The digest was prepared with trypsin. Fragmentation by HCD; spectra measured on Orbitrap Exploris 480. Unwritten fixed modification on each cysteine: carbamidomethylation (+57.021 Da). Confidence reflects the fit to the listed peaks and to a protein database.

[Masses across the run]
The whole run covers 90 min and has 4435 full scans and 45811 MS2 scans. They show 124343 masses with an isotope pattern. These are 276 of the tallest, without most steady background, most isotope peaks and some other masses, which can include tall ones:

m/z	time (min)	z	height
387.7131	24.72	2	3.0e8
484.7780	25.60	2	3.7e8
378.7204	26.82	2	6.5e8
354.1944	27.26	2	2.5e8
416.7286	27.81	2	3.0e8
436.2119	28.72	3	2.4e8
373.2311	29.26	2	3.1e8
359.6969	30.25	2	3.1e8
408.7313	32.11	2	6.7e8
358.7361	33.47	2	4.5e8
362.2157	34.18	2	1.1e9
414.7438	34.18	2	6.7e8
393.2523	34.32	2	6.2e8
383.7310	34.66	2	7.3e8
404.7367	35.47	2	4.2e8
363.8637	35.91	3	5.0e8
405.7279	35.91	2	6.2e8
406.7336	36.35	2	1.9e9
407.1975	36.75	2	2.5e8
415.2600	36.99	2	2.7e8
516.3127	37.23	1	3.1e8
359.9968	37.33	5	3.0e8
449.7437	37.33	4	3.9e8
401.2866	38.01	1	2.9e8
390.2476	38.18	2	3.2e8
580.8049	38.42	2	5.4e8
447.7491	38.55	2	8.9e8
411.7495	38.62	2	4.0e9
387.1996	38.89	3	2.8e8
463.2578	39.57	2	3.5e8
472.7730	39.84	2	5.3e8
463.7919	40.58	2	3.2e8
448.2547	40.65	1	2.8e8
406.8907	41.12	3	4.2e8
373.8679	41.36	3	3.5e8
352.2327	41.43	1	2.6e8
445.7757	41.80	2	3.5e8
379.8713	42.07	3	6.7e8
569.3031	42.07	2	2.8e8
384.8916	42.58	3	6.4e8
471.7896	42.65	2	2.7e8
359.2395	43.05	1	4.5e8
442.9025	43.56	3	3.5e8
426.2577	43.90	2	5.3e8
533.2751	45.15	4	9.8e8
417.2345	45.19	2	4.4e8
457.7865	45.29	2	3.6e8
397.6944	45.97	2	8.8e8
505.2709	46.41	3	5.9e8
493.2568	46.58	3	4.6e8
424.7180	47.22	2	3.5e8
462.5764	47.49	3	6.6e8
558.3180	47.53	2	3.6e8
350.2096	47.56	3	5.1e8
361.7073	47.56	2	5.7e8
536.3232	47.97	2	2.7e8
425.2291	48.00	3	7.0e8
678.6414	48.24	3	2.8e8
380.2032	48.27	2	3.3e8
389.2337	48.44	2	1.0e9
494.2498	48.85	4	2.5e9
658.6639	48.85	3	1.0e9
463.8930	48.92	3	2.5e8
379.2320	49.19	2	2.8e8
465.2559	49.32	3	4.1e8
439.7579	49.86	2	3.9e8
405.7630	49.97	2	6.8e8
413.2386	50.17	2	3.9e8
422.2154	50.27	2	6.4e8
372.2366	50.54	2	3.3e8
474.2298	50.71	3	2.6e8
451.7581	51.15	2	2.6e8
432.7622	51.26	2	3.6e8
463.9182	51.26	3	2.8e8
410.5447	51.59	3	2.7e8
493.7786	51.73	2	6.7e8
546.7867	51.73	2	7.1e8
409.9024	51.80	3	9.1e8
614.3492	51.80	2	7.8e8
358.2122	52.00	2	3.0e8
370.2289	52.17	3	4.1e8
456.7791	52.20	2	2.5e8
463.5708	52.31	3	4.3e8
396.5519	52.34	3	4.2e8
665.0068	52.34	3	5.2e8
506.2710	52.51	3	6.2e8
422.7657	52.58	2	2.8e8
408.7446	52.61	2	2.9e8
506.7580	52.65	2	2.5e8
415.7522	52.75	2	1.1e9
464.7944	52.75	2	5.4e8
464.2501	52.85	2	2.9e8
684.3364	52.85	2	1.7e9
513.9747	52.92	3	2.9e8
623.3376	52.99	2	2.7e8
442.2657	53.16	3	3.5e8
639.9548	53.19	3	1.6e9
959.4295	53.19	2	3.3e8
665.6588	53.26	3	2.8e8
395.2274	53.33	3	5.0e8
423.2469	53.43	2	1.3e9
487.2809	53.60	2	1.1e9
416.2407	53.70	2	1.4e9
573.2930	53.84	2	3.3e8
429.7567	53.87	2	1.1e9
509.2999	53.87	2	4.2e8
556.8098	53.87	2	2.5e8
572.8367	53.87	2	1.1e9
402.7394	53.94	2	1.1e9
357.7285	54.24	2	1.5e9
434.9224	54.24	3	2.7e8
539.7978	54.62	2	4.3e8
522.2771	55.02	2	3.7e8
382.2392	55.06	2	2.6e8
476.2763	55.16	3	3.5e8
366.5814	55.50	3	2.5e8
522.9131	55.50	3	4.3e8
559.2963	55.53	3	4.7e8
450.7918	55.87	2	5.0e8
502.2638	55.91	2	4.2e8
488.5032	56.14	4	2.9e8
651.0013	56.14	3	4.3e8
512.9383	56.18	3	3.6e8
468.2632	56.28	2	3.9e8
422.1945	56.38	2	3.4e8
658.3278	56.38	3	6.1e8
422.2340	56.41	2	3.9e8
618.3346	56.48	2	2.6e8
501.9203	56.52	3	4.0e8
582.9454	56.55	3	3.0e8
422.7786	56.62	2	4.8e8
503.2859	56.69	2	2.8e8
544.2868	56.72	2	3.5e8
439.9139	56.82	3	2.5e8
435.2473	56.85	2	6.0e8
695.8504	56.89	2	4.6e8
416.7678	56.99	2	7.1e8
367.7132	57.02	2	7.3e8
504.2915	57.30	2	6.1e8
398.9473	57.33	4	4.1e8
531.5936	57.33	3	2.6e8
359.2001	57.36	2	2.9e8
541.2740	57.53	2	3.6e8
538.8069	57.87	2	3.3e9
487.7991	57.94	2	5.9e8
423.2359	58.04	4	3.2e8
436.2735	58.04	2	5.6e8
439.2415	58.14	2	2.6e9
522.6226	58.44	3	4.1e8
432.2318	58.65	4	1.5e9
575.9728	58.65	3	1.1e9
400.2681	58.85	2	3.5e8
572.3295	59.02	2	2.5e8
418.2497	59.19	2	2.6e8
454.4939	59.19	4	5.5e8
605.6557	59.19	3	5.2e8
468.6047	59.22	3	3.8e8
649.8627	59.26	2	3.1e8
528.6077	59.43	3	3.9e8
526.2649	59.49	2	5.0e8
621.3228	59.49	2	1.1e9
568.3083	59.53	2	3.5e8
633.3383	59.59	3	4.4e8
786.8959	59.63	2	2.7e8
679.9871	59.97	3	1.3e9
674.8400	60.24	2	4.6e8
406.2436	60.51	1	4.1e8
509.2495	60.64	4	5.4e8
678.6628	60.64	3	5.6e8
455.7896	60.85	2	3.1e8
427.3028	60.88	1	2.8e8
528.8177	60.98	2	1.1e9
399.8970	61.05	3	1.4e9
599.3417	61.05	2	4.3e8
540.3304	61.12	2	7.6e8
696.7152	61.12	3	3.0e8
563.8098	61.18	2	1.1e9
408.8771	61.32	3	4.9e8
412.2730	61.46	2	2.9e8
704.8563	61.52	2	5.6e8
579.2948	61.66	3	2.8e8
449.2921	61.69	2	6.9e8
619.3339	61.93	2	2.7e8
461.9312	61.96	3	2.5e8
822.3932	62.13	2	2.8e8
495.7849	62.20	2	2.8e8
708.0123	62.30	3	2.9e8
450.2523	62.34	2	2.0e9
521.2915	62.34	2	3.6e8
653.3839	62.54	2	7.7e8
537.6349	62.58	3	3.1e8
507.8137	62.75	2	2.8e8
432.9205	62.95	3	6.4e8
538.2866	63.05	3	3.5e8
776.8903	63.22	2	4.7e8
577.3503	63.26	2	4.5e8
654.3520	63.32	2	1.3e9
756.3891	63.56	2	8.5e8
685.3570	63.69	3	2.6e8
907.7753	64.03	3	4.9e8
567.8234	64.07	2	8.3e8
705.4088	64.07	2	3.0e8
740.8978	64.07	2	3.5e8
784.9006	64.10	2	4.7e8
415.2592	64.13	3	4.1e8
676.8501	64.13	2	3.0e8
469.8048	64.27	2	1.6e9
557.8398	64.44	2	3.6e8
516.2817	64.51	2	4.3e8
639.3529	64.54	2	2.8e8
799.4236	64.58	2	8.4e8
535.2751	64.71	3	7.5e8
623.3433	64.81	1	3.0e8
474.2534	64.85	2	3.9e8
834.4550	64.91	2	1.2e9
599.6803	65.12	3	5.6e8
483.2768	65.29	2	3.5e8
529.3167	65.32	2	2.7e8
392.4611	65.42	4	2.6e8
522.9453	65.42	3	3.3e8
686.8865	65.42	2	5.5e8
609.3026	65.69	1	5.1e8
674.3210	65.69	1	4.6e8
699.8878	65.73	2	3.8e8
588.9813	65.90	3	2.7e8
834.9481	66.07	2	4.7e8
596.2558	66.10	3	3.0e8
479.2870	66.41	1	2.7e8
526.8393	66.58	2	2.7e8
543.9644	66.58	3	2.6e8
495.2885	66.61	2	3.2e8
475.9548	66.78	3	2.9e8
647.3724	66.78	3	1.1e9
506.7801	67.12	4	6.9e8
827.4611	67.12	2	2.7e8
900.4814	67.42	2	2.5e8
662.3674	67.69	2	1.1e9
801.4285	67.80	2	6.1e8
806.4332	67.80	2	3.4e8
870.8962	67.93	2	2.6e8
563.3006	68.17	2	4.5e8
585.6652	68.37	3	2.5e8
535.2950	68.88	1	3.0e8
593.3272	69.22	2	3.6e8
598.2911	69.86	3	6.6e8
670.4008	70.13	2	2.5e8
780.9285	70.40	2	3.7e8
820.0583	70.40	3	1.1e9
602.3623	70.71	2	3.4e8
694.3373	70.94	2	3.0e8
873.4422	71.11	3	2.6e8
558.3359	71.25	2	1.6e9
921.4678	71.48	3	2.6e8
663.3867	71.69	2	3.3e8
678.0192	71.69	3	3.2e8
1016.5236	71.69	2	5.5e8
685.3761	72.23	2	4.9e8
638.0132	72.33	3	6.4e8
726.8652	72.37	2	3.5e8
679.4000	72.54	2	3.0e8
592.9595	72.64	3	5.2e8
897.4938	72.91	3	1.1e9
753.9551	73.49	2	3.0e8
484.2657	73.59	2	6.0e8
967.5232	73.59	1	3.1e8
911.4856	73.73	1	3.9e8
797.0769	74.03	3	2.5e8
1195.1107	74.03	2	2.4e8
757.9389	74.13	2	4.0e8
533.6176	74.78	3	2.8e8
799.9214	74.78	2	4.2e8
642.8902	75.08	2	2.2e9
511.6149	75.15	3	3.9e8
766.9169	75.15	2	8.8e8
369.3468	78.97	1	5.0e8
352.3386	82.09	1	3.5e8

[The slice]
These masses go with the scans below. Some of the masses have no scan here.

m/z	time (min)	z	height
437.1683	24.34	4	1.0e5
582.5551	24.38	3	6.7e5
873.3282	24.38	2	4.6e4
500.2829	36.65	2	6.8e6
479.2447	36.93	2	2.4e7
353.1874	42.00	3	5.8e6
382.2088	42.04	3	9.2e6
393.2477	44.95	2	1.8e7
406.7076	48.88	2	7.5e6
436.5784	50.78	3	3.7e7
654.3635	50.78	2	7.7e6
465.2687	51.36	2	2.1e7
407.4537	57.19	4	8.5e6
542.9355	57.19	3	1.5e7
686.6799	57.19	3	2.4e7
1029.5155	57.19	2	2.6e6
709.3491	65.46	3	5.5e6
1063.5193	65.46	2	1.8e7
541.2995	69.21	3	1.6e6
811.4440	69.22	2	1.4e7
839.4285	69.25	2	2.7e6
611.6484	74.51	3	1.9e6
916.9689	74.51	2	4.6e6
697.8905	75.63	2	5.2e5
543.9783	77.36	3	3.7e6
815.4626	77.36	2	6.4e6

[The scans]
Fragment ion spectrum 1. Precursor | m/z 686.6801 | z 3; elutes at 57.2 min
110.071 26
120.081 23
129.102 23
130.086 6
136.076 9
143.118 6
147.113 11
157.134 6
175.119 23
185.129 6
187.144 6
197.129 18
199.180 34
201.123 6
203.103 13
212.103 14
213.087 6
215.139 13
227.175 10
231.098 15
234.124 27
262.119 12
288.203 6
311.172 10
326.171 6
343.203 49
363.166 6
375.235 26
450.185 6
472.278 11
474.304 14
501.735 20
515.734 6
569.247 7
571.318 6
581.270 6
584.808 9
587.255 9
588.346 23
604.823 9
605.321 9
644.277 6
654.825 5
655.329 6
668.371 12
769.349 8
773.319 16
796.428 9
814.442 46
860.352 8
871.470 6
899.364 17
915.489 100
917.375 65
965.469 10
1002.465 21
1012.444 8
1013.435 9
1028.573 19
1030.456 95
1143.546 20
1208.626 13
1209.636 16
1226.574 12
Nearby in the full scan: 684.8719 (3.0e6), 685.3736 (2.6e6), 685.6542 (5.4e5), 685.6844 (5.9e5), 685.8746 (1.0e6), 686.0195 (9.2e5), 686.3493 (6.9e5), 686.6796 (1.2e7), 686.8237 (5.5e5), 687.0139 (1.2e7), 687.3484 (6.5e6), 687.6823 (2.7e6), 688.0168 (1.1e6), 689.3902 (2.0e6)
Ion assignments: 175.12 y1 +R | 288.20 y2 +L | 375.24 y3 +S | 474.30 y4 +V | 588.35 y5 +N | 343.20 y6++ +P | 814.44 y7 +E | 915.49 y8 +T | 1028.57 y9 +L | 262.12 b2 +NF | 363.17 b3 +T | 587.26 b5 +SH | 644.28 b6 +G | 773.32 b7 +E | 860.35 b8 +S | 917.38 b9 +G | 1030.46 b10 +L | 515.73 b10++ | 1143.55 b11 +L | 571.32 y5-NH3 | 668.37 y6-NH3 | 796.43 y7-H2O | 569.25 b5-H2O | 899.36 b9-H2O | 450.19 b9-H2O++ | 1012.44 b10-H2O | 1013.44 b10-NH3 | 1226.57 b12-H2O | 234.12 a2 | 1002.47 a10 | 187.14 LT-CO internal | 197.13 LT-H2O internal | 199.18 LL-CO internal | 201.12 SL internal | 203.10 TE-CO internal | 212.10 PN internal | 213.09 TE-H2O internal | 215.14 LT internal | 227.18 LL internal | 231.10 TE internal | 311.17 PNV internal | 110.07 imm. H | 120.08 imm. F
Top candidate: NFTSHGESGLLTEPNVSLR
Estimated probability: 0.99

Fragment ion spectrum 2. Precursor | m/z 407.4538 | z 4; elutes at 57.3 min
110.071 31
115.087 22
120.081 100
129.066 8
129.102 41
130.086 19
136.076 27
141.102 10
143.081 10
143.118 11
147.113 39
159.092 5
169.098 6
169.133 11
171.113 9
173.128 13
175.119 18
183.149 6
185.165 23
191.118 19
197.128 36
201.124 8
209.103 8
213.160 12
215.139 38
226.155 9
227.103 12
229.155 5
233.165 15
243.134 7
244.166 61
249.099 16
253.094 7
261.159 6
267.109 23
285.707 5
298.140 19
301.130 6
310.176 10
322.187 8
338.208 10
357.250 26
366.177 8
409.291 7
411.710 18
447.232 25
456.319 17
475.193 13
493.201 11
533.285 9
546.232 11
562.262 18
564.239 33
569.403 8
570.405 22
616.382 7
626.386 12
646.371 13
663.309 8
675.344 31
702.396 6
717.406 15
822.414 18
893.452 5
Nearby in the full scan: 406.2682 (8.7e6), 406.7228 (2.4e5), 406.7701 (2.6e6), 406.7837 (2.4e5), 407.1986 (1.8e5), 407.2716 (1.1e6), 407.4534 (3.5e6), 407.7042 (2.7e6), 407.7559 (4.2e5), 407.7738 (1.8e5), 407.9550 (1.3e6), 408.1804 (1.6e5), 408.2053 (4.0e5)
Ion assignments: 147.11 y1 +K | 310.18 y2 +Y | 447.23 y3 +H | 562.26 y4 +D | 675.34 y5 +L | 822.41 y6 +F | 411.71 y6++ | 893.45 y7 +A | 267.11 b2 +EH | 493.20 b4 +PE | 564.24 b5 +A | 663.31 b6 +V | 129.10 y1-H2O | 130.09 y1-NH3 | 249.10 b2-H2O | 475.19 b4-H2O | 546.23 b5-H2O | 115.09 AA-CO internal | 143.08 AA internal | 143.12 AV-CO internal | 171.11 AV internal | 227.10 PE internal | 233.17 FL-CO internal | 253.09 DH internal | 261.16 FL internal | 298.14 PEA internal | 301.13 HY internal | 366.18 LDH internal | 110.07 imm. H | 120.08 imm. F | 136.08 imm. Y
Top candidate: EHPEAVAAFLDHYK
Estimated probability: 0.99

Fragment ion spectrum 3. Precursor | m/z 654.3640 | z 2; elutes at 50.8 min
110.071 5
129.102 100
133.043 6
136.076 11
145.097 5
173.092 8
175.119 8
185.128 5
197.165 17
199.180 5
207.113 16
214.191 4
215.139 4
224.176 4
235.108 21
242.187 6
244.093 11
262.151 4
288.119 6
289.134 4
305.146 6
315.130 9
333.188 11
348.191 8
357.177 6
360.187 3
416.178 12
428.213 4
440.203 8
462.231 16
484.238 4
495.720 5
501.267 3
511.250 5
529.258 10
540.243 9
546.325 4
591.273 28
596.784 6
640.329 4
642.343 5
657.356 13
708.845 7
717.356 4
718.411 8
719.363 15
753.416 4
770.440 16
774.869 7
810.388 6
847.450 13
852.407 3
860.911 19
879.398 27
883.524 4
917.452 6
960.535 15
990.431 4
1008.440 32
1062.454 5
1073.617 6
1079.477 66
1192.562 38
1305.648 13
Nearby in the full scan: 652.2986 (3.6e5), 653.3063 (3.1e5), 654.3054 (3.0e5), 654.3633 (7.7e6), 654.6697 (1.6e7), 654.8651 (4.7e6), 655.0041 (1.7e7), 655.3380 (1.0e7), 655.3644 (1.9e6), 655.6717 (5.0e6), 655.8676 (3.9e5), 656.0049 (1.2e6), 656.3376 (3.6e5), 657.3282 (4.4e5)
Ion assignments: 718.41 y6 | 847.45 y7 +E | 960.54 y8 +L | 1073.62 y9 +L | 235.11 b2 +AY | 348.19 b3 +L | 129.10 y1-H2O | 207.11 a2 | 136.08 imm. Y
Top candidate: AYLLESEINKK
Estimated probability: 0.90
Likely also present: KITADQLLAECKEEASR, 3+, precursor 654.67. Ions: 175.12 y1 | 242.19 b2 | 262.15 y2 | 333.19 y3 | 462.23 y4 | 591.27 y5 | 657.36 b6 | 719.36 y6 | 770.44 b7 | 879.40 y7 | 883.52 b8 | 1008.44 y8 | 1079.48 y9 | 1192.56 y10 | 1305.65 y11

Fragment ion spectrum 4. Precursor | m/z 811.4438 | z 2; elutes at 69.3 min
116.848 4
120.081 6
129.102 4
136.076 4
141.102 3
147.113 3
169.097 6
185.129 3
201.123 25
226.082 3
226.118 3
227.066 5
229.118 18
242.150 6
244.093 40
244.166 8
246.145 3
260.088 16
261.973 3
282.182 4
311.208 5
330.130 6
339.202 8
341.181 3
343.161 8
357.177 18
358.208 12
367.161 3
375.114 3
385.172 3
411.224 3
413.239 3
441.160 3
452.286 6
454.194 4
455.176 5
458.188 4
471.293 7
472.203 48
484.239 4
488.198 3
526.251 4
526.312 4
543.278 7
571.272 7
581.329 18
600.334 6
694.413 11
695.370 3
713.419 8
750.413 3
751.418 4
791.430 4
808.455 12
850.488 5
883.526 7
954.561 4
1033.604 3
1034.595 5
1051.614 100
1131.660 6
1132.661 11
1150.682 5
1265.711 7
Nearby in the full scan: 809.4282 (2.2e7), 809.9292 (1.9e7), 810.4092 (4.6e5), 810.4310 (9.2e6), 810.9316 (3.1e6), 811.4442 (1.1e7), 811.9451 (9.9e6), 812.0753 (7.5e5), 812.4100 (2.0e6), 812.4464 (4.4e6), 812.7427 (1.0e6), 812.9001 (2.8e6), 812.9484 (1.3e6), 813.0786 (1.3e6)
Ion assignments: 147.11 y1 +K | 244.17 y2 +P | 358.21 y3 +N | 471.29 y4 +I | 600.33 y5 +E | 713.42 y6 +L | 883.53 y8 +GI | 954.56 y9 +A | 1051.61 y10 +P | 526.31 y10++ | 1150.68 y11 +V | 1265.71 y12 +D | 229.12 b2 +DL | 357.18 b3 +Q | 472.20 b4 +D | 571.27 b5 +V | 129.10 y1-H2O | 341.18 y3-NH3 | 1033.60 y10-H2O | 1034.60 y10-NH3 | 454.19 b4-H2O | 455.18 b4-NH3 | 201.12 a2 | 543.28 a5 | 141.10 PA-CO internal | 169.10 PA internal | 226.12 PAG internal | 242.15 LQ internal | 244.09 QD internal | 339.20 PAGI internal | 343.16 QDV internal | 413.24 GILE internal | 452.29 PAGIL internal | 581.33 PAGILE internal
Top candidate: DLQDVPAGILEINPK
Estimated probability: 0.99

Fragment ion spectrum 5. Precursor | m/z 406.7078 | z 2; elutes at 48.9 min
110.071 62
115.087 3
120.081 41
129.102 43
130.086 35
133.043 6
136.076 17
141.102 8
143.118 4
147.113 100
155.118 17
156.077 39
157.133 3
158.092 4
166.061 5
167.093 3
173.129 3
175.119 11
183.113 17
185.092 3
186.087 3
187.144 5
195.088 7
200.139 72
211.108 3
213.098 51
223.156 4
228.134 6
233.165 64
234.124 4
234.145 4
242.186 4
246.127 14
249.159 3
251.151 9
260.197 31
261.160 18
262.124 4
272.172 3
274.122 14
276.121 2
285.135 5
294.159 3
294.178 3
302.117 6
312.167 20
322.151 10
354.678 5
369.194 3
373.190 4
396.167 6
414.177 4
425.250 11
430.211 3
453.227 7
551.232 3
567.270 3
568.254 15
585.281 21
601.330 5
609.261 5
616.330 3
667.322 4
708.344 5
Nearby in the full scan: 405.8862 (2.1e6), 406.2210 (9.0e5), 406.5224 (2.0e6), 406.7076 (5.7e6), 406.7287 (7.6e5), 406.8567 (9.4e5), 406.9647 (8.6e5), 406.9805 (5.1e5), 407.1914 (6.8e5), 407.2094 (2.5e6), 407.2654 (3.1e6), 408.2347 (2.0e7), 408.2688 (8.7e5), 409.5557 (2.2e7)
Ion assignments: 156.08 y1 +H | 213.10 y2 +G | 312.17 y3 +V | 425.25 y4 +L | 585.28 y5 +C | 228.13 b2 +NI | 195.09 y2-H2O | 294.16 y3-H2O | 211.11 b2-NH3 | 200.14 a2 | 373.19 CLV internal | 430.21 CLVG internal | 110.07 imm. H | 133.04 imm. C(cam)
Top candidate: NICLVGH
Estimated probability: 0.99

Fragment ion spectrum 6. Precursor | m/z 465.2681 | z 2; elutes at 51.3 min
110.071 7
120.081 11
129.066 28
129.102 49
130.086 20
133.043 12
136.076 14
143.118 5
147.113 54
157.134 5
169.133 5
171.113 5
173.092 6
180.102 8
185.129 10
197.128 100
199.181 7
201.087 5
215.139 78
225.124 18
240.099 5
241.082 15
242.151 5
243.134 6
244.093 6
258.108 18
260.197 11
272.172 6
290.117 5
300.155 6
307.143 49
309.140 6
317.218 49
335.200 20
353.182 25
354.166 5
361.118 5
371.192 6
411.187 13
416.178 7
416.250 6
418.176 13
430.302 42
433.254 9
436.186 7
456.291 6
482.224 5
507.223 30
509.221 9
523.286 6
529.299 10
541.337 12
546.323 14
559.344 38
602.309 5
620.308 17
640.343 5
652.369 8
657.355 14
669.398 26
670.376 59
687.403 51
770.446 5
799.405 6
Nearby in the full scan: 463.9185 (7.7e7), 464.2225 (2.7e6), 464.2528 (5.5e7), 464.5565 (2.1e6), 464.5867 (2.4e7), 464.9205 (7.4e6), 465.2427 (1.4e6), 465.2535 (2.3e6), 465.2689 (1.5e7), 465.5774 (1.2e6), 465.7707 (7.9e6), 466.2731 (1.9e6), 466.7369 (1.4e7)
Ion assignments: 147.11 y1 +K | 260.20 y2 +L | 317.22 y3 +G | 430.30 y4 +L | 559.34 y5 +E | 687.40 y6 +Q | 243.13 b2 +EI | 371.19 b3 +Q | 129.10 y1-H2O | 130.09 y1-NH3 | 541.34 y5-H2O | 669.40 y6-H2O | 670.38 y6-NH3 | 335.20 y6-H2O++ | 225.12 b2-H2O | 353.18 b3-H2O | 354.17 b3-NH3 | 482.22 b4-H2O | 215.14 a2 | 143.12 LG-CO internal | 171.11 LG internal | 240.10 QE-H2O internal | 242.15 IQ internal | 258.11 QE internal | 300.16 ELG internal
Top candidate: EIQELGLK
Estimated probability: 0.99
Likely also present: KITADQLLAECK, 3+, precursor 463.92. Ions: 307.14 y2 | 436.19 y3 | 507.22 y4 | 529.30 b5 | 620.31 y5 | 657.36 b6 | 770.45 b7

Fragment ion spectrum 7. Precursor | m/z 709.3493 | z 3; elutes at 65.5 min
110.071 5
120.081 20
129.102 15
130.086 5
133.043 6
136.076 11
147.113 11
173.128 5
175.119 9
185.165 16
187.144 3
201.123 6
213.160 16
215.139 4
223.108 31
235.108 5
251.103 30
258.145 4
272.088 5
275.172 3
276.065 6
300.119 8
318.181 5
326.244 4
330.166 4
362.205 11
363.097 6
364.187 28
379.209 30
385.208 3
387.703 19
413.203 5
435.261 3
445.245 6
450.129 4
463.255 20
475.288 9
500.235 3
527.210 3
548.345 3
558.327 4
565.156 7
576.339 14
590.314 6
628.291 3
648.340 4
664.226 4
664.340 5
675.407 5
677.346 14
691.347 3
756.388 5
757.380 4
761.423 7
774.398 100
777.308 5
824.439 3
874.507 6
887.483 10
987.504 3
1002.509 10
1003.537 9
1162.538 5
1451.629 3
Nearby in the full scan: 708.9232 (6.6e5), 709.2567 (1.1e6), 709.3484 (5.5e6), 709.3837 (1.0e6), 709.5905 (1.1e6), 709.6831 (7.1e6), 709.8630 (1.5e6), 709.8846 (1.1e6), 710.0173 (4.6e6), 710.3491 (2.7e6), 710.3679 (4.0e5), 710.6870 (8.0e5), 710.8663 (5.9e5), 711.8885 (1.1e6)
Ion assignments: 147.11 y1 +K | 275.17 y2 +Q | 362.21 y3 +S | 475.29 y4 +L | 590.31 y5 +D | 677.35 y6 +S | 774.40 y7 +P | 387.70 y7++ | 887.48 y8 +L | 1002.51 y9 +D | 1162.54 y10 +C | 1451.63 y13 +DSS | 251.10 b2 +SY | 364.19 b3 +I | 463.26 b4 +V | 576.34 b5 +L | 675.41 b6 +V | 129.10 y1-H2O | 130.09 y1-NH3 | 258.15 y2-NH3 | 756.39 y7-H2O | 757.38 y7-NH3 | 445.25 b4-H2O | 558.33 b5-H2O | 223.11 a2 | 435.26 a4 | 548.35 a5 | 173.13 LS-CO internal | 185.17 IV-CO internal | 201.12 LS internal | 213.16 IV internal | 276.07 CD internal | 300.12 PSD internal | 326.24 IVL internal | 363.10 SCD internal | 413.20 DLPS internal | 450.13 DSSC internal | 500.24 PSDLS internal | 628.29 PSDLSQ internal | 133.04 imm. C(cam) | 136.08 imm. Y
Top candidate: SYIVLVDSSCDLPSDLSQK
Estimated probability: 0.99

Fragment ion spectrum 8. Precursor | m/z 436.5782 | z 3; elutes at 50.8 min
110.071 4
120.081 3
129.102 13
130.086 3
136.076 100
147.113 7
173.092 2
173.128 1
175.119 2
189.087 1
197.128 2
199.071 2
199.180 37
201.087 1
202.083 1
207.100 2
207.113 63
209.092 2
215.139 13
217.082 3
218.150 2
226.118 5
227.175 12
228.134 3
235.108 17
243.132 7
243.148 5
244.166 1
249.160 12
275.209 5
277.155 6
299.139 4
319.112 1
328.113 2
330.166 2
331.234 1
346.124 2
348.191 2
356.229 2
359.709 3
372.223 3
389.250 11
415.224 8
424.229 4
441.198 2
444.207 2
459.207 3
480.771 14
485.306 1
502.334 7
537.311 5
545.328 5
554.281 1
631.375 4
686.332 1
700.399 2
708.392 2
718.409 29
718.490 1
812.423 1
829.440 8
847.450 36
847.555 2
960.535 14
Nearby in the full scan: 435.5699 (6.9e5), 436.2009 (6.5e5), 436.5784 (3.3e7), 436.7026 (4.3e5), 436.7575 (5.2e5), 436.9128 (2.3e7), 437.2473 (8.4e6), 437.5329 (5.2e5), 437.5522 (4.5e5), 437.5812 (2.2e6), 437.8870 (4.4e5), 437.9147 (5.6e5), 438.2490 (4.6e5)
Same neutral mass as scan 3, in a different charge state and at about the same time. Recurring here: that scan's b2, b3, y6, y7 and y8.
Ion assignments: 147.11 y1 +K | 275.21 y2 +K | 389.25 y3 +N | 502.33 y4 +I | 631.38 y5 +E | 718.41 y6 +S | 359.71 y6++ | 847.45 y7 +E | 424.23 y7++ | 960.54 y8 +L | 480.77 y8++ | 537.31 y9++ +L | 235.11 b2 +AY | 348.19 b3 +L | 129.10 y1-H2O | 130.09 y1-NH3 | 372.22 y3-NH3 | 485.31 y4-NH3 | 700.40 y6-H2O | 829.44 y7-H2O | 415.22 y7-H2O++ | 207.11 a2 | 189.09 ES-CO internal | 199.07 ES-H2O internal | 199.18 LL-CO internal | 215.14 LE-CO internal | 217.08 ES internal | 227.18 LL internal | 228.13 IN internal | 243.13 LE internal | 249.16 YL-CO internal | 277.16 YL internal | 328.11 ESE-H2O internal | 330.17 LES internal | 346.12 ESE internal | 356.23 INK internal | 444.21 SEIN internal | 459.21 LESE internal | 136.08 imm. Y
Top candidate: AYLLESEINKK
Estimated probability: 0.99

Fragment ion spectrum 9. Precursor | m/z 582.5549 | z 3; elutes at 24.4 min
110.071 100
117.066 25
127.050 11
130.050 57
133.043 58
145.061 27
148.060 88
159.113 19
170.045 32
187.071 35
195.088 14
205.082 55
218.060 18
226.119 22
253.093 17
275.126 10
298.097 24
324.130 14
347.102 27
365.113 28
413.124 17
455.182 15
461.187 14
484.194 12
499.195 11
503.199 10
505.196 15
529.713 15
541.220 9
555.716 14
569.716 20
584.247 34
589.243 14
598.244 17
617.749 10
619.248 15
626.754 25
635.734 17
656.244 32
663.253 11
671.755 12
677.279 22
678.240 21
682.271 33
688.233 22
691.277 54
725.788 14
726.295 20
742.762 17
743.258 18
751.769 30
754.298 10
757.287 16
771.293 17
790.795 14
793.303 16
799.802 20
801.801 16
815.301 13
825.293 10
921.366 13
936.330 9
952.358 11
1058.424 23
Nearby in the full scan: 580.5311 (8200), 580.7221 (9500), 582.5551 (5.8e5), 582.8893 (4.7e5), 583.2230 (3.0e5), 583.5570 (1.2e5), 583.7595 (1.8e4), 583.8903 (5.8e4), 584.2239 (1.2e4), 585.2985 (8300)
Ion assignments: 148.06 y1 +E | 205.08 y2 +G | 365.11 y3 +C | 688.23 y6 +HGE | 825.29 y7 +H | 671.76 y11++ | 751.77 y12++ +C | 145.06 b2 +GS | 541.22 b5 +VCH | 656.24 b6 +D | 793.30 b7 +H | 921.37 b8 +Q | 461.19 b8++ | 1058.42 b9 +H | 529.71 b9++ | 598.24 b10++ +H | 626.75 b11++ +G | 691.28 b12++ +E | 771.29 b13++ +C | 799.80 b14++ +G | 130.05 y1-H2O | 187.07 y2-H2O | 347.10 y3-H2O | 936.33 y8-NH3 | 742.76 y12-H2O++ | 743.26 y12-NH3++ | 127.05 b2-H2O | 226.12 b3-H2O | 589.24 b10-H2O++ | 617.75 b11-H2O++ | 682.27 b12-H2O++ | 790.80 b14-H2O++ | 117.07 a2 | 195.09 HG internal | 218.06 CG internal | 253.09 HD internal | 275.13 HH internal | 298.10 CH internal | 324.13 HGE internal | 413.12 CHD internal | 484.19 SVCH internal | 110.07 imm. H | 133.04 imm. C(cam)
Top candidate: GSVCHDHQHHGECGE
Estimated probability: 0.99

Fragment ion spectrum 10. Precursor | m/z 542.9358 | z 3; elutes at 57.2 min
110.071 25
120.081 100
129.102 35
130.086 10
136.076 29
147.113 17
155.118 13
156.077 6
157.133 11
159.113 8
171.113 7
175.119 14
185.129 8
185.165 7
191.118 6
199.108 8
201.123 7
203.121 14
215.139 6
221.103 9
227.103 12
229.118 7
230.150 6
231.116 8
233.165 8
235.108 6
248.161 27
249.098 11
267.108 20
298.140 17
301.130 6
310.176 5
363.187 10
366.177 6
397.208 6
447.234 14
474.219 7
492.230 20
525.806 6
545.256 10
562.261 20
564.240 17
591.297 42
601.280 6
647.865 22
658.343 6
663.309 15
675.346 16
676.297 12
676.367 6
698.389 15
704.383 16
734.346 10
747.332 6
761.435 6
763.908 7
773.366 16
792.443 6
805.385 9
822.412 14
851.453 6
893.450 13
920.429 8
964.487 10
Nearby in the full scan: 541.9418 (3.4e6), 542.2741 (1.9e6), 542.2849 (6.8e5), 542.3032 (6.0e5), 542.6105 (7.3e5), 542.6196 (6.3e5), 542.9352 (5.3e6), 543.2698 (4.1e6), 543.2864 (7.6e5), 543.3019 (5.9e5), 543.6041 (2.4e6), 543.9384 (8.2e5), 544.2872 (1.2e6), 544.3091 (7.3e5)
Same neutral mass as scan 2, in a different charge state and at about the same time. The peaks in common include scan 2's b6, y1, y2, y3, y4, y5, y6 and y7.
Ion assignments: 147.11 y1 +K | 310.18 y2 +Y | 447.23 y3 +H | 562.26 y4 +D | 675.35 y5 +L | 822.41 y6 +F | 893.45 y7 +A | 964.49 y8 +A | 267.11 b2 +EH | 564.24 b5 +PEA | 663.31 b6 +V | 734.35 b7 +A | 805.39 b8 +A | 129.10 y1-H2O | 130.09 y1-NH3 | 249.10 b2-H2O | 171.11 AV internal | 199.11 PE-CO internal | 201.12 LD-CO internal | 227.10 PE internal | 229.12 LD internal | 298.14 PEA internal | 301.13 HY internal | 366.18 LDH internal | 397.21 PEAV internal | 110.07 imm. H | 120.08 imm. F | 136.08 imm. Y
Top candidate: EHPEAVAAFLDHYK
Estimated probability: 0.99

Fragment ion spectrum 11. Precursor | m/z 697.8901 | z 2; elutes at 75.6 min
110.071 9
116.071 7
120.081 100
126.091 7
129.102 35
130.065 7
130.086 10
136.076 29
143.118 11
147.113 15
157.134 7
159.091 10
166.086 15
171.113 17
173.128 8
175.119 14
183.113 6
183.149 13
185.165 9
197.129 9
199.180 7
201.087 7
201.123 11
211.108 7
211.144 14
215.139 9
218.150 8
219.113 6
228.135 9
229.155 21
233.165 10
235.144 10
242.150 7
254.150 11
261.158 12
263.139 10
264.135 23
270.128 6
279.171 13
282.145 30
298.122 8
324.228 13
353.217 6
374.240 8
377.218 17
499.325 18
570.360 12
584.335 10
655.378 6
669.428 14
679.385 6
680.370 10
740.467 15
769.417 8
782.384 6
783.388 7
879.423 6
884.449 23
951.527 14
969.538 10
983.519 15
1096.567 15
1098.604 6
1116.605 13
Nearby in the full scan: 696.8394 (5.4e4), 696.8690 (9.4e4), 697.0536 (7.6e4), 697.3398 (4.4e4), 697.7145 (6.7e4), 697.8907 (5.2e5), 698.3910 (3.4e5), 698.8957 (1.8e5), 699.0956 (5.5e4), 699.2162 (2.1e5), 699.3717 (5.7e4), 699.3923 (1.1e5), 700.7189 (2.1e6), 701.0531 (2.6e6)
Ion assignments: 166.09 y1 +F | 279.17 y2 +L | 584.34 b5 | 655.38 b6 +A | 769.42 b7 +N | 969.54 b9 +LS | 1116.61 b10 +F | 261.16 y2-H2O | 951.53 b9-H2O | 1098.60 b10-H2O | 120.08 imm. F
Top candidate: KDQLVANLSFLF
Estimated probability: 0.85
Close rivals: other (confidence 0.15)

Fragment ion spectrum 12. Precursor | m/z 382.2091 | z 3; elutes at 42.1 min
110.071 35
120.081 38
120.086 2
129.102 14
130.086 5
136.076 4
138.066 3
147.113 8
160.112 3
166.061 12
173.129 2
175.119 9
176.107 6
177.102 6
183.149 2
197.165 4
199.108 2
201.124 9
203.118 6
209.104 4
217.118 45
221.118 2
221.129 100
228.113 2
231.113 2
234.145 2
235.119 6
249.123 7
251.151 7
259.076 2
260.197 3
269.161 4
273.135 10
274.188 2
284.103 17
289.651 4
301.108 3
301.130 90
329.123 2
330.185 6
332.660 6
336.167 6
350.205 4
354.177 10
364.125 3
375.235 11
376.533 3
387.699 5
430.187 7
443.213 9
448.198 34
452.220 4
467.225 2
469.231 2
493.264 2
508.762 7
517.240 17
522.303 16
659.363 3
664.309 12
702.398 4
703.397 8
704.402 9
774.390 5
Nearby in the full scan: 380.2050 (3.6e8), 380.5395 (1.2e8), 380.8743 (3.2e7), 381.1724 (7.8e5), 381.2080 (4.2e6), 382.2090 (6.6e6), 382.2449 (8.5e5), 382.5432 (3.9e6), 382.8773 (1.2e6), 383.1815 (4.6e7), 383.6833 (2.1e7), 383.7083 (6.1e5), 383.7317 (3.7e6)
Ion assignments: 175.12 y1 +R | 274.19 y2 +V | 375.24 y3 +T | 522.30 y4 +F | 659.36 y5 +H | 330.19 y5++ | 774.39 y6 +D | 387.70 y6++ | 452.22 y7++ +E | 508.76 y8++ +I | 443.21 y7-H2O++ | 469.23 b4-NH3 | 235.12 b4-NH3++ | 376.53 parent-NH3+++ | 110.07 imm. H | 120.08 imm. F
Top candidate: KIEDHFTVR
Estimated probability: 0.99

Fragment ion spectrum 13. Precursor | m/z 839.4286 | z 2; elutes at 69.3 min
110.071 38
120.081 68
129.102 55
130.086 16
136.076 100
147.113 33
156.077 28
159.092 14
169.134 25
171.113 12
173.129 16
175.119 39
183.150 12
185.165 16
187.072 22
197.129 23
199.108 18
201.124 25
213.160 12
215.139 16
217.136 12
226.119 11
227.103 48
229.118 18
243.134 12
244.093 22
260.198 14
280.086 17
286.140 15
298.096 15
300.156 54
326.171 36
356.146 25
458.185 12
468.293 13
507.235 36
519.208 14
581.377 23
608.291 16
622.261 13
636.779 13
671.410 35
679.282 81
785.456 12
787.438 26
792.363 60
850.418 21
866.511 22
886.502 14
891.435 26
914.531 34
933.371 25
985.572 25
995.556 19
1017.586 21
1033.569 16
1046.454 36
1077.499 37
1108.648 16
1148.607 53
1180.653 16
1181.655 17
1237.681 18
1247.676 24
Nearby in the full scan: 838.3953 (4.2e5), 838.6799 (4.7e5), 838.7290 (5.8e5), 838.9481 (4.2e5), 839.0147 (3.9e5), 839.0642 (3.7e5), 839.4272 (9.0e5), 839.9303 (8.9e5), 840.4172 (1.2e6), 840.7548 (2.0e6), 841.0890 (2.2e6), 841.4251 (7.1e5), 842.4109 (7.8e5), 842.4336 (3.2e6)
Ion assignments: 147.11 y1 +K | 260.20 y2 +L | 671.41 y6 | 785.46 y7 +N | 886.50 y8 +T | 1033.57 y9 +F | 1148.61 y10 +D | 1247.68 y11 +V | 187.07 b2 +AD | 300.16 b3 +I | 792.36 b7 | 129.10 y1-H2O | 130.09 y1-NH3 | 120.08 imm. F
Top candidate: ADIMVDFTNPQSVLK
Estimated probability: 0.99

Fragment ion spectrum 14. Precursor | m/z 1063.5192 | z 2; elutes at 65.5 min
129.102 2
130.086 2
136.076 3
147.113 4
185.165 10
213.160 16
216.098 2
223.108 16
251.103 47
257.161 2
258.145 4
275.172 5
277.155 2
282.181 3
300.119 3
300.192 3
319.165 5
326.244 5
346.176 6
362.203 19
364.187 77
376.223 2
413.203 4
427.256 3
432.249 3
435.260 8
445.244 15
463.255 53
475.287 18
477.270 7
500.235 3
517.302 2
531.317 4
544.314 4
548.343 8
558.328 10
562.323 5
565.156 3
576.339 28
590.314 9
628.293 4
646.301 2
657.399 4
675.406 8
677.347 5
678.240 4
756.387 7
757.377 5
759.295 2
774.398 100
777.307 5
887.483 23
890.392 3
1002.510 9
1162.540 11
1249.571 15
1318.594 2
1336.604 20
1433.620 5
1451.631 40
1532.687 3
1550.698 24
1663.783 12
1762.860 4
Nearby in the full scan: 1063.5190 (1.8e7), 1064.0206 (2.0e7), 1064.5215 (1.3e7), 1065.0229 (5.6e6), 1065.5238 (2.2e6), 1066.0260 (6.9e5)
Same neutral mass as scan 7, in a different charge state and at about the same time. Shared peaks include scan 7's y4, y5, y6, y7, y8, y9, y10 and y13.
Ion assignments: 147.11 y1 +K | 275.17 y2 +Q | 362.20 y3 +S | 475.29 y4 +L | 590.31 y5 +D | 677.35 y6 +S | 774.40 y7 +P | 887.48 y8 +L | 1002.51 y9 +D | 1162.54 y10 +C | 1249.57 y11 +S | 1336.60 y12 +S | 1451.63 y13 +D | 1550.70 y14 +V | 1663.78 y15 +L | 1762.86 y16 +V | 251.10 b2 +SY | 364.19 b3 +I | 463.26 b4 +V | 576.34 b5 +L | 675.41 b6 +V | 129.10 y1-H2O | 130.09 y1-NH3 | 257.16 y2-H2O | 258.15 y2-NH3 | 756.39 y7-H2O | 757.38 y7-NH3 | 1318.59 y12-H2O | 1433.62 y13-H2O | 1532.69 y14-H2O | 346.18 b3-H2O | 445.24 b4-H2O | 558.33 b5-H2O | 657.40 b6-H2O | 223.11 a2 | 435.26 a4 | 548.34 a5 | 185.17 IV-CO internal | 213.16 IV internal | 216.10 SQ internal | 277.16 YI internal | 300.12 PSD internal | 326.24 IVL internal | 376.22 YIV internal | 413.20 DLPS internal | 427.26 VLVD internal | 500.24 PSDLS internal | 628.29 PSDLSQ internal | 136.08 imm. Y
Top candidate: SYIVLVDSSCDLPSDLSQK
Estimated probability: 0.99

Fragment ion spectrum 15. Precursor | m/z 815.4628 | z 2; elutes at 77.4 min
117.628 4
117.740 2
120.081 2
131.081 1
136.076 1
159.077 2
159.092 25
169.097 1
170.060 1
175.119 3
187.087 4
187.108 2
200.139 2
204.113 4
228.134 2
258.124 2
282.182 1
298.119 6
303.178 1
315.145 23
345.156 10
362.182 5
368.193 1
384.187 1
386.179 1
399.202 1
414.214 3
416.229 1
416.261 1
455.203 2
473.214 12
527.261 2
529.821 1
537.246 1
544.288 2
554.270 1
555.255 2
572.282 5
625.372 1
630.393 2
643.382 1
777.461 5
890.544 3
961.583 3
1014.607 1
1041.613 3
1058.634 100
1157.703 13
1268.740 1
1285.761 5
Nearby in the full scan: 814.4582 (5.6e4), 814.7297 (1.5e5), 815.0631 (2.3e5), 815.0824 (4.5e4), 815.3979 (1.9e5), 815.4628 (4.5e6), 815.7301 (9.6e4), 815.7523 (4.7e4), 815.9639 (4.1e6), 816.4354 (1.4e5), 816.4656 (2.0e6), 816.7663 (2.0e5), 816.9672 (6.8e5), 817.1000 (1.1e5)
Ion assignments: 175.12 y1 +R | 303.18 y2 +Q | 416.26 y3 +L | 630.39 y5 +TL | 777.46 y6 +F | 890.54 y7 +L | 961.58 y8 +A | 1058.63 y9 +P | 529.82 y9++ | 1157.70 y10 +V | 1285.76 y11 +Q | 643.38 y11++ | 159.08 b2 +SA | 345.16 b3 +W | 473.21 b4 +Q | 572.28 b5 +V | 1041.61 y9-NH3 | 1268.74 y11-NH3 | 455.20 b4-H2O | 554.27 b5-H2O | 555.26 b5-NH3 | 131.08 a2 | 544.29 a5 | 169.10 PA internal | 200.14 QV-CO internal | 228.13 QV internal | 258.12 AW internal | 282.18 PAL internal | 315.15 WQ internal | 386.18 AWQ internal | 414.21 WQV internal | 120.08 imm. F | 159.09 imm. W
Top candidate: SAWQVPALFTLLQR
Estimated probability: 0.99

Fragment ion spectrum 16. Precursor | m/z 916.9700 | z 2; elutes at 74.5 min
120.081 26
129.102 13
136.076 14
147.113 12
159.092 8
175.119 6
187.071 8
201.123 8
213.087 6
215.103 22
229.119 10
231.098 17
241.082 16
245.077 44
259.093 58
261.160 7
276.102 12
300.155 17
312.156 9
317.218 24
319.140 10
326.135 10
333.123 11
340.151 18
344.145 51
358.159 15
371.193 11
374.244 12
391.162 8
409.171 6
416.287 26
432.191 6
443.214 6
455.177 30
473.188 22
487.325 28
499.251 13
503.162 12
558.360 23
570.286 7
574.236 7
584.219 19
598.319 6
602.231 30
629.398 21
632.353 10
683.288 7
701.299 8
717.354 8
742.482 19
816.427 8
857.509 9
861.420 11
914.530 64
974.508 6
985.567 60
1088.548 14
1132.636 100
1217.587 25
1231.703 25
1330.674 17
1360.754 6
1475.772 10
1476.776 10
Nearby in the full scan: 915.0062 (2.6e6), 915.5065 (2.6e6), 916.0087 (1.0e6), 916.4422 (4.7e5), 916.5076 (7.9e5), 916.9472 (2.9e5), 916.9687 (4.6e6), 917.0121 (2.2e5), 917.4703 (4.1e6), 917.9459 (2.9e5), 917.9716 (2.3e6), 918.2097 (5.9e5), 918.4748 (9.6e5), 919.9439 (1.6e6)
Ion assignments: 147.11 y1 +K | 317.22 y3 +GL | 416.29 y4 +V | 487.33 y5 +A | 558.36 y6 +A | 629.40 y7 +A | 742.48 y8 +I | 857.51 y9 +D | 914.53 y10 +G | 985.57 y11 +A | 1132.64 y12 +F | 1231.70 y13 +V | 1360.75 y14 +E | 1475.77 y15 +D | 259.09 b2 +EE | 358.16 b3 +V | 473.19 b4 +D | 602.23 b5 +E | 701.30 b6 +V | 129.10 y1-H2O | 241.08 b2-H2O | 340.15 b3-H2O | 455.18 b4-H2O | 584.22 b5-H2O | 683.29 b6-H2O | 231.10 a2 | 574.24 a5 | 201.12 EV-CO internal | 215.10 VD internal | 229.12 EV internal | 245.08 DE internal | 300.16 DIA internal | 326.14 EVD-H2O internal | 344.15 EVD internal | 371.19 DIAA internal | 391.16 FAGD internal | 443.21 VDEV internal | 120.08 imm. F | 1476.78 y15 13C
Top candidate: EEVDEVFAGDIAAAVGLK
Estimated probability: 0.99

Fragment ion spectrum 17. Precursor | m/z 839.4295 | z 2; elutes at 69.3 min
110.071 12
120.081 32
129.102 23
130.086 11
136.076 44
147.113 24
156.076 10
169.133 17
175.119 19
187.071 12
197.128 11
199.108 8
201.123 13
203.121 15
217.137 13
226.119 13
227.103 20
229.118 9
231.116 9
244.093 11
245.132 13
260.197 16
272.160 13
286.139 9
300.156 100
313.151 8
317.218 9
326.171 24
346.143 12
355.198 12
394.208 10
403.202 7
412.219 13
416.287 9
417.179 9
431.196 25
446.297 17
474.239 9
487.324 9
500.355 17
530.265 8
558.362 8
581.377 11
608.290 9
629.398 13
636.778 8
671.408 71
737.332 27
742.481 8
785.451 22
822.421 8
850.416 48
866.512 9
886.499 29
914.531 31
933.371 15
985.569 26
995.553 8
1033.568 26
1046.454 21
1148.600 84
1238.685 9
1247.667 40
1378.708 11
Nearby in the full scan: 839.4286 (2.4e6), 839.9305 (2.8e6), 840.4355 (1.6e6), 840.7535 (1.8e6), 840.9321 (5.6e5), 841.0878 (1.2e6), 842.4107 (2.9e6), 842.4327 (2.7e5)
Same precursor as scan 13 and at about the same time. Recurring here: that scan's y1, y2, y6, y7, y8, y9, y10 and y11.
Ion assignments: 147.11 y1 +K | 260.20 y2 +L | 446.30 y4 +SV | 671.41 y6 +PQ | 785.45 y7 +N | 886.50 y8 +T | 1033.57 y9 +F | 1148.60 y10 +D | 1247.67 y11 +V | 1378.71 y12 +M | 187.07 b2 +AD | 300.16 b3 +I | 431.20 b4 +M | 530.27 b5 +V | 129.10 y1-H2O | 130.09 y1-NH3 | 272.16 a3 | 403.20 a4 | 201.12 DI-CO internal | 203.12 MV-CO internal | 217.14 IM-CO internal | 226.12 PQ internal | 229.12 DI internal | 231.12 MV internal | 245.13 IM internal | 313.15 TNP internal | 346.14 MVD internal | 412.22 PQSV internal | 120.08 imm. F
Top candidate: ADIMVDFTNPQSVLK
Estimated probability: 0.99

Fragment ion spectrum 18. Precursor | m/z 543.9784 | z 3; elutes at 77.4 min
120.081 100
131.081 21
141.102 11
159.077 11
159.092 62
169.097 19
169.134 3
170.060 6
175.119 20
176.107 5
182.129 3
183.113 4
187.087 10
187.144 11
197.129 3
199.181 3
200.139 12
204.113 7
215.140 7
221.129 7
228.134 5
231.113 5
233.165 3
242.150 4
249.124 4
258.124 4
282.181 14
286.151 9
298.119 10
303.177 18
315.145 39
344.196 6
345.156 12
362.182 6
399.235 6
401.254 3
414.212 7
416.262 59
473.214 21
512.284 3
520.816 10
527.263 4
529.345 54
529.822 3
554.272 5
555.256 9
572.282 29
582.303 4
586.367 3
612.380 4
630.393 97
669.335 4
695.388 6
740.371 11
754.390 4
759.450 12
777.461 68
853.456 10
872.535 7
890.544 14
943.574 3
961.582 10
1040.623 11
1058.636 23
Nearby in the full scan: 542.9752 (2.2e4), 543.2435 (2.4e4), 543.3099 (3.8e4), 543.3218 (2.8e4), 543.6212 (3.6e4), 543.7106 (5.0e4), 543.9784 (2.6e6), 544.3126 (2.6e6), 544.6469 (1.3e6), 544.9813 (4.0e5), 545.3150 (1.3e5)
The same neutral mass as scan 15, at another charge and at about the same time. Shared peaks include that scan's y2, y3, y5, y6, y7, y8, y9 and y9++.
Ion assignments: 175.12 y1 +R | 303.18 y2 +Q | 416.26 y3 +L | 529.35 y4 +L | 630.39 y5 +T | 777.46 y6 +F | 890.54 y7 +L | 961.58 y8 +A | 1058.64 y9 +P | 529.82 y9++ | 159.08 b2 +SA | 345.16 b3 +W | 473.21 b4 +Q | 572.28 b5 +V | 669.34 b6 +P | 740.37 b7 +A | 853.46 b8 +L | 286.15 y2-NH3 | 399.24 y3-NH3 | 612.38 y5-H2O | 759.45 y6-H2O | 872.54 y7-H2O | 943.57 y8-H2O | 1040.62 y9-H2O | 520.82 y9-H2O++ | 554.27 b5-H2O | 555.26 b5-NH3 | 131.08 a2 | 141.10 PA-CO internal | 169.10 PA internal | 169.13 VP-CO internal | 187.14 TL-CO internal | 197.13 VP internal | 200.14 QV-CO internal | 215.14 TL internal | 221.13 FT-CO internal | 228.13 QV internal | 231.11 FT-H2O internal | 242.15 LQ internal | 249.12 FT internal | 258.12 AW internal | 282.18 PAL internal | 315.15 WQ internal | 414.21 WQV internal | 120.08 imm. F | 159.09 imm. W
Top candidate: SAWQVPALFTLLQR
Estimated probability: 0.90

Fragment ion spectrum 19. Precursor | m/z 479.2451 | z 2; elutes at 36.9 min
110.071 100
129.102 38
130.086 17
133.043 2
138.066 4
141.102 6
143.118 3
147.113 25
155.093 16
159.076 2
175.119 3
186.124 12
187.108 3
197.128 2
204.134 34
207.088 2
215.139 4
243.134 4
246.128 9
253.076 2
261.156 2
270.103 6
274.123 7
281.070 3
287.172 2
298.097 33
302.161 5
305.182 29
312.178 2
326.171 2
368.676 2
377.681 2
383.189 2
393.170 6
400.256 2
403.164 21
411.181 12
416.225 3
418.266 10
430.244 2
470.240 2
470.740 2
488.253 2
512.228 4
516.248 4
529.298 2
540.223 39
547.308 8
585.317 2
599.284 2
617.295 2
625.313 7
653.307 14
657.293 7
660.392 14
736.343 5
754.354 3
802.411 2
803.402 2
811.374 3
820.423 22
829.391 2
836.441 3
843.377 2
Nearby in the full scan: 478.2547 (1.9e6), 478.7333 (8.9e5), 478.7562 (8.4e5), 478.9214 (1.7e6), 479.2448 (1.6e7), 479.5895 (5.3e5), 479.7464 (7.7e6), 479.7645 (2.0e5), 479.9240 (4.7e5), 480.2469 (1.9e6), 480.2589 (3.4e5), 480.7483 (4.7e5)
Ion assignments: 147.11 y1 +K | 204.13 y2 +G | 305.18 y3 +T | 418.27 y4 +I | 547.31 y5 +E | 660.39 y6 +I | 820.42 y7 +C | 298.10 b2 +HC | 411.18 b3 +I | 540.22 b4 +E | 653.31 b5 +I | 754.35 b6 +T | 377.68 b6++ | 811.37 b7 +G | 129.10 y1-H2O | 130.09 y1-NH3 | 186.12 y2-H2O | 187.11 y2-NH3 | 287.17 y3-H2O | 400.26 y4-H2O | 529.30 y5-H2O | 802.41 y7-H2O | 803.40 y7-NH3 | 393.17 b3-H2O | 736.34 b6-H2O | 368.68 b6-H2O++ | 270.10 a2 | 383.19 a3 | 512.23 a4 | 625.31 a5 | 470.24 parent-H2O++ | 159.08 TG internal | 197.13 IT-H2O internal | 215.14 IT internal | 243.13 IE internal | 246.13 CI-CO internal | 274.12 CI internal | 403.16 CIE internal | 516.25 CIEI internal | 110.07 imm. H | 133.04 imm. C(cam) | 470.74 parent-H2O++ 13C
Top candidate: HCIEITGK
Estimated probability: 0.99

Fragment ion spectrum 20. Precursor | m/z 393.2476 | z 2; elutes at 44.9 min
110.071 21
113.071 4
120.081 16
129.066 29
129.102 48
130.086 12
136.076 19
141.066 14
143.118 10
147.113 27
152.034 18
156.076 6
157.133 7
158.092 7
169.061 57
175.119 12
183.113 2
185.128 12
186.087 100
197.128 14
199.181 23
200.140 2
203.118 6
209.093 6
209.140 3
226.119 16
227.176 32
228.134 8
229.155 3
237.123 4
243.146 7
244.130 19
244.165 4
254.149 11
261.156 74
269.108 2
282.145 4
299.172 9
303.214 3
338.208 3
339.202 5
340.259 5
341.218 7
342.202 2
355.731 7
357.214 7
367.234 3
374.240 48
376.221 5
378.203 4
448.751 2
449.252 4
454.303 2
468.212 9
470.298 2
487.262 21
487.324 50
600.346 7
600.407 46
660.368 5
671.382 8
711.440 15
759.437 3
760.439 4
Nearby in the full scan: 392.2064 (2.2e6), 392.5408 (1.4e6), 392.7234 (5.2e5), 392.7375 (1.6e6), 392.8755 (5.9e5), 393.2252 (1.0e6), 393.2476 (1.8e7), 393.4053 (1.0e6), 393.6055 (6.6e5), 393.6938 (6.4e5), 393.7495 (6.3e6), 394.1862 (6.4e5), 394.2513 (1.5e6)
Ion assignments: 147.11 y1 +K | 261.16 y2 +N | 374.24 y3 +I | 487.32 y4 +L | 244.17 y4++ | 600.41 y5 +L | 186.09 b2 +QG | 299.17 b3 +L | 129.10 y1-H2O | 130.09 y1-NH3 | 243.15 y2-H2O | 244.13 y2-NH3 | 357.21 y3-NH3 | 470.30 y4-NH3 | 169.06 b2-NH3 | 282.15 b3-NH3 | 158.09 a2 | 199.18 LL-CO internal | 200.14 IN-CO internal | 227.18 LL internal | 228.13 IN internal | 340.26 LLI internal | 341.22 LIN internal | 454.30 LLIN internal
Top candidate: QGLLINK
Estimated probability: 0.50
Close rivals: GQLLINK (confidence 0.30); other (confidence 0.20)

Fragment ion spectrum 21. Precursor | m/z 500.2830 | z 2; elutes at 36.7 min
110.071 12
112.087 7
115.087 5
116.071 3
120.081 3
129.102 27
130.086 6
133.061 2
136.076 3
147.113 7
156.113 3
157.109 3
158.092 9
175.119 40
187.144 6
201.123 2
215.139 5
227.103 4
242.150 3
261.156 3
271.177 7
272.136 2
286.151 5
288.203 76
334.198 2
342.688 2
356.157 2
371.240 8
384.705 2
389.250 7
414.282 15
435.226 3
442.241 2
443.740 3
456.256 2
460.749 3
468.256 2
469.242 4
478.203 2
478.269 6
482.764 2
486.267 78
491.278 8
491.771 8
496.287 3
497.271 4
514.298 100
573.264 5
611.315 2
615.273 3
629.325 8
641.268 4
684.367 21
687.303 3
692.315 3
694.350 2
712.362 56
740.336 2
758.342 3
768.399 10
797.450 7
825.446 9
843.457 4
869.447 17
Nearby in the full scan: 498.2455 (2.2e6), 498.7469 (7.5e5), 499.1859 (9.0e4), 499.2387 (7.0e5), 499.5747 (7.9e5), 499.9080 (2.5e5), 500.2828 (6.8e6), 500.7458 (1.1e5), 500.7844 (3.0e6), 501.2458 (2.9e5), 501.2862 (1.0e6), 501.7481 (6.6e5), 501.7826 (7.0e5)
Ion assignments: 175.12 y1 +R | 288.20 y2 +L | 514.30 y4 +PE | 629.33 y5 +D | 443.74 y7++ +TR | 215.14 b2 +LT | 371.24 b3 +R | 486.27 b4 +D | 712.36 b6 +PE | 825.45 b7 +L | 157.11 y1-H2O | 158.09 y1-NH3 | 271.18 y2-NH3 | 496.29 y4-H2O | 497.27 y4-NH3 | 611.32 y5-H2O | 768.40 y6-NH3 | 384.71 y6-NH3++ | 869.45 y7-NH3 | 435.23 y7-NH3++ | 468.26 b4-H2O | 469.24 b4-NH3 | 694.35 b6-H2O | 187.14 a2 | 684.37 a6 | 797.45 a7 | 491.28 parent-H2O++ | 491.77 parent-NH3++ | 227.10 PE internal | 272.14 RD internal | 112.09 imm. R-NH3
Top candidate: LTRDPELR
Estimated probability: 0.99

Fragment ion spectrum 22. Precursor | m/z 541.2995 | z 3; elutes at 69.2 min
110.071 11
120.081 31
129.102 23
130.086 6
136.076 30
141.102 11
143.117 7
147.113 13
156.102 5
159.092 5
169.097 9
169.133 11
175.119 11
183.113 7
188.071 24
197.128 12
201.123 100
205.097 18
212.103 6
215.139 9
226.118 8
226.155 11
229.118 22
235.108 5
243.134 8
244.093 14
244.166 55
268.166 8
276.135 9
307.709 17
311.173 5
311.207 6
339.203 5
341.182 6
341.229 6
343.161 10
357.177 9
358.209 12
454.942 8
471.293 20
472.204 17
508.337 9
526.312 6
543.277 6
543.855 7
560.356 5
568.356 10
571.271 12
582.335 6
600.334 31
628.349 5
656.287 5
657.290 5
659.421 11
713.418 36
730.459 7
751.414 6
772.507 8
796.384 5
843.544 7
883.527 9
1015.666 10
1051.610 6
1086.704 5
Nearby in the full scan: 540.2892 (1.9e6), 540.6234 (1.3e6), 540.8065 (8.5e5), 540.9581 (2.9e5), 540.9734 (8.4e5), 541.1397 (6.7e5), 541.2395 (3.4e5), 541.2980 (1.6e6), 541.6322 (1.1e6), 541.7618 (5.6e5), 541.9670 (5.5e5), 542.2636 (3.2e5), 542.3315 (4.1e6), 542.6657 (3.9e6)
The same neutral mass as scan 4, at another charge and at about the same time. Recurring here: scan 4's y2, y3, y4, y5, y6, y8, y10 and y10++.
Ion assignments: 147.11 y1 +K | 244.17 y2 +P | 358.21 y3 +N | 471.29 y4 +I | 600.33 y5 +E | 713.42 y6 +L | 883.53 y8 +GI | 1051.61 y10 +PA | 526.31 y10++ | 229.12 b2 +DL | 357.18 b3 +Q | 472.20 b4 +D | 571.27 b5 +V | 796.38 b8 +PAG | 129.10 y1-H2O | 130.09 y1-NH3 | 226.16 y2-H2O | 341.18 y3-NH3 | 201.12 a2 | 543.28 a5 | 141.10 PA-CO internal | 169.10 PA internal | 169.13 VP-CO internal | 197.13 VP internal | 212.10 NP internal | 215.14 LE-CO internal | 226.12 PAG internal | 243.13 LE internal | 244.09 QD internal | 268.17 VPA internal | 339.20 PAGI internal | 343.16 QDV internal
Top candidate: DLQDVPAGILEINPK
Estimated probability: 0.99

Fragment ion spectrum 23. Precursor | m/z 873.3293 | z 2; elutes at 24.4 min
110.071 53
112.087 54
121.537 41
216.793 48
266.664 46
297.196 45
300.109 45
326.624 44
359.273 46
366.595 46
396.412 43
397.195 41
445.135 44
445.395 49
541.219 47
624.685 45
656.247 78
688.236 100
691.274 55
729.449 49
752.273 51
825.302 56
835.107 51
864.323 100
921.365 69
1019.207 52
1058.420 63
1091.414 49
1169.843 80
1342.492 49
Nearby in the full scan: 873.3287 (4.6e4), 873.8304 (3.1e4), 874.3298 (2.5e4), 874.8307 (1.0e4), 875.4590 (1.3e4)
Same neutral mass as scan 9, at another charge and at about the same time. Shared peaks include scan 9's b5, b6, b8, b9, b12++, y6 and y7.
Ion assignments: 688.24 y6 | 825.30 y7 +H | 1342.49 y11 | 541.22 b5 | 656.25 b6 +D | 921.37 b8 +HQ | 1058.42 b9 +H | 691.27 b12++ +HGE | 864.32 parent-H2O++ | 110.07 imm. H
Top candidate: GSVCHDHQHHGECGE
Estimated probability: 0.90

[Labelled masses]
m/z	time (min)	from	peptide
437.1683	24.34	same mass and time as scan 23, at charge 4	GSVCHDHQHHGECGE
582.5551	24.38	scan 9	GSVCHDHQHHGECGE
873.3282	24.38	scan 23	GSVCHDHQHHGECGE
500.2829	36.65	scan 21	LTRDPELR
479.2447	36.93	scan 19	HCIEITGK
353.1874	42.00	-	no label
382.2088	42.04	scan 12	KIEDHFTVR
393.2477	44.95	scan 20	QGLLINK (uncertain)
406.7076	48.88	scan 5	NICLVGH
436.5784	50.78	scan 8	AYLLESEINKK
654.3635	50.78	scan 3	AYLLESEINKK
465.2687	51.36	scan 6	EIQELGLK
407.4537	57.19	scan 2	EHPEAVAAFLDHYK
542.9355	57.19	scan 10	EHPEAVAAFLDHYK
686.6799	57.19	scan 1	NFTSHGESGLLTEPNVSLR
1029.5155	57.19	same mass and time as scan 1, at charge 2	NFTSHGESGLLTEPNVSLR
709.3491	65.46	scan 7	SYIVLVDSSCDLPSDLSQK
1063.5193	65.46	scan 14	SYIVLVDSSCDLPSDLSQK
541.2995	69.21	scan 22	DLQDVPAGILEINPK
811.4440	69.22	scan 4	DLQDVPAGILEINPK
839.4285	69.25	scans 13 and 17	ADIMVDFTNPQSVLK
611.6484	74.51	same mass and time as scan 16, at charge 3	EEVDEVFAGDIAAAVGLK
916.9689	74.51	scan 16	EEVDEVFAGDIAAAVGLK
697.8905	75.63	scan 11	KDQLVANLSFLF
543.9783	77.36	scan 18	SAWQVPALFTLLQR
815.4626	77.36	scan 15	SAWQVPALFTLLQR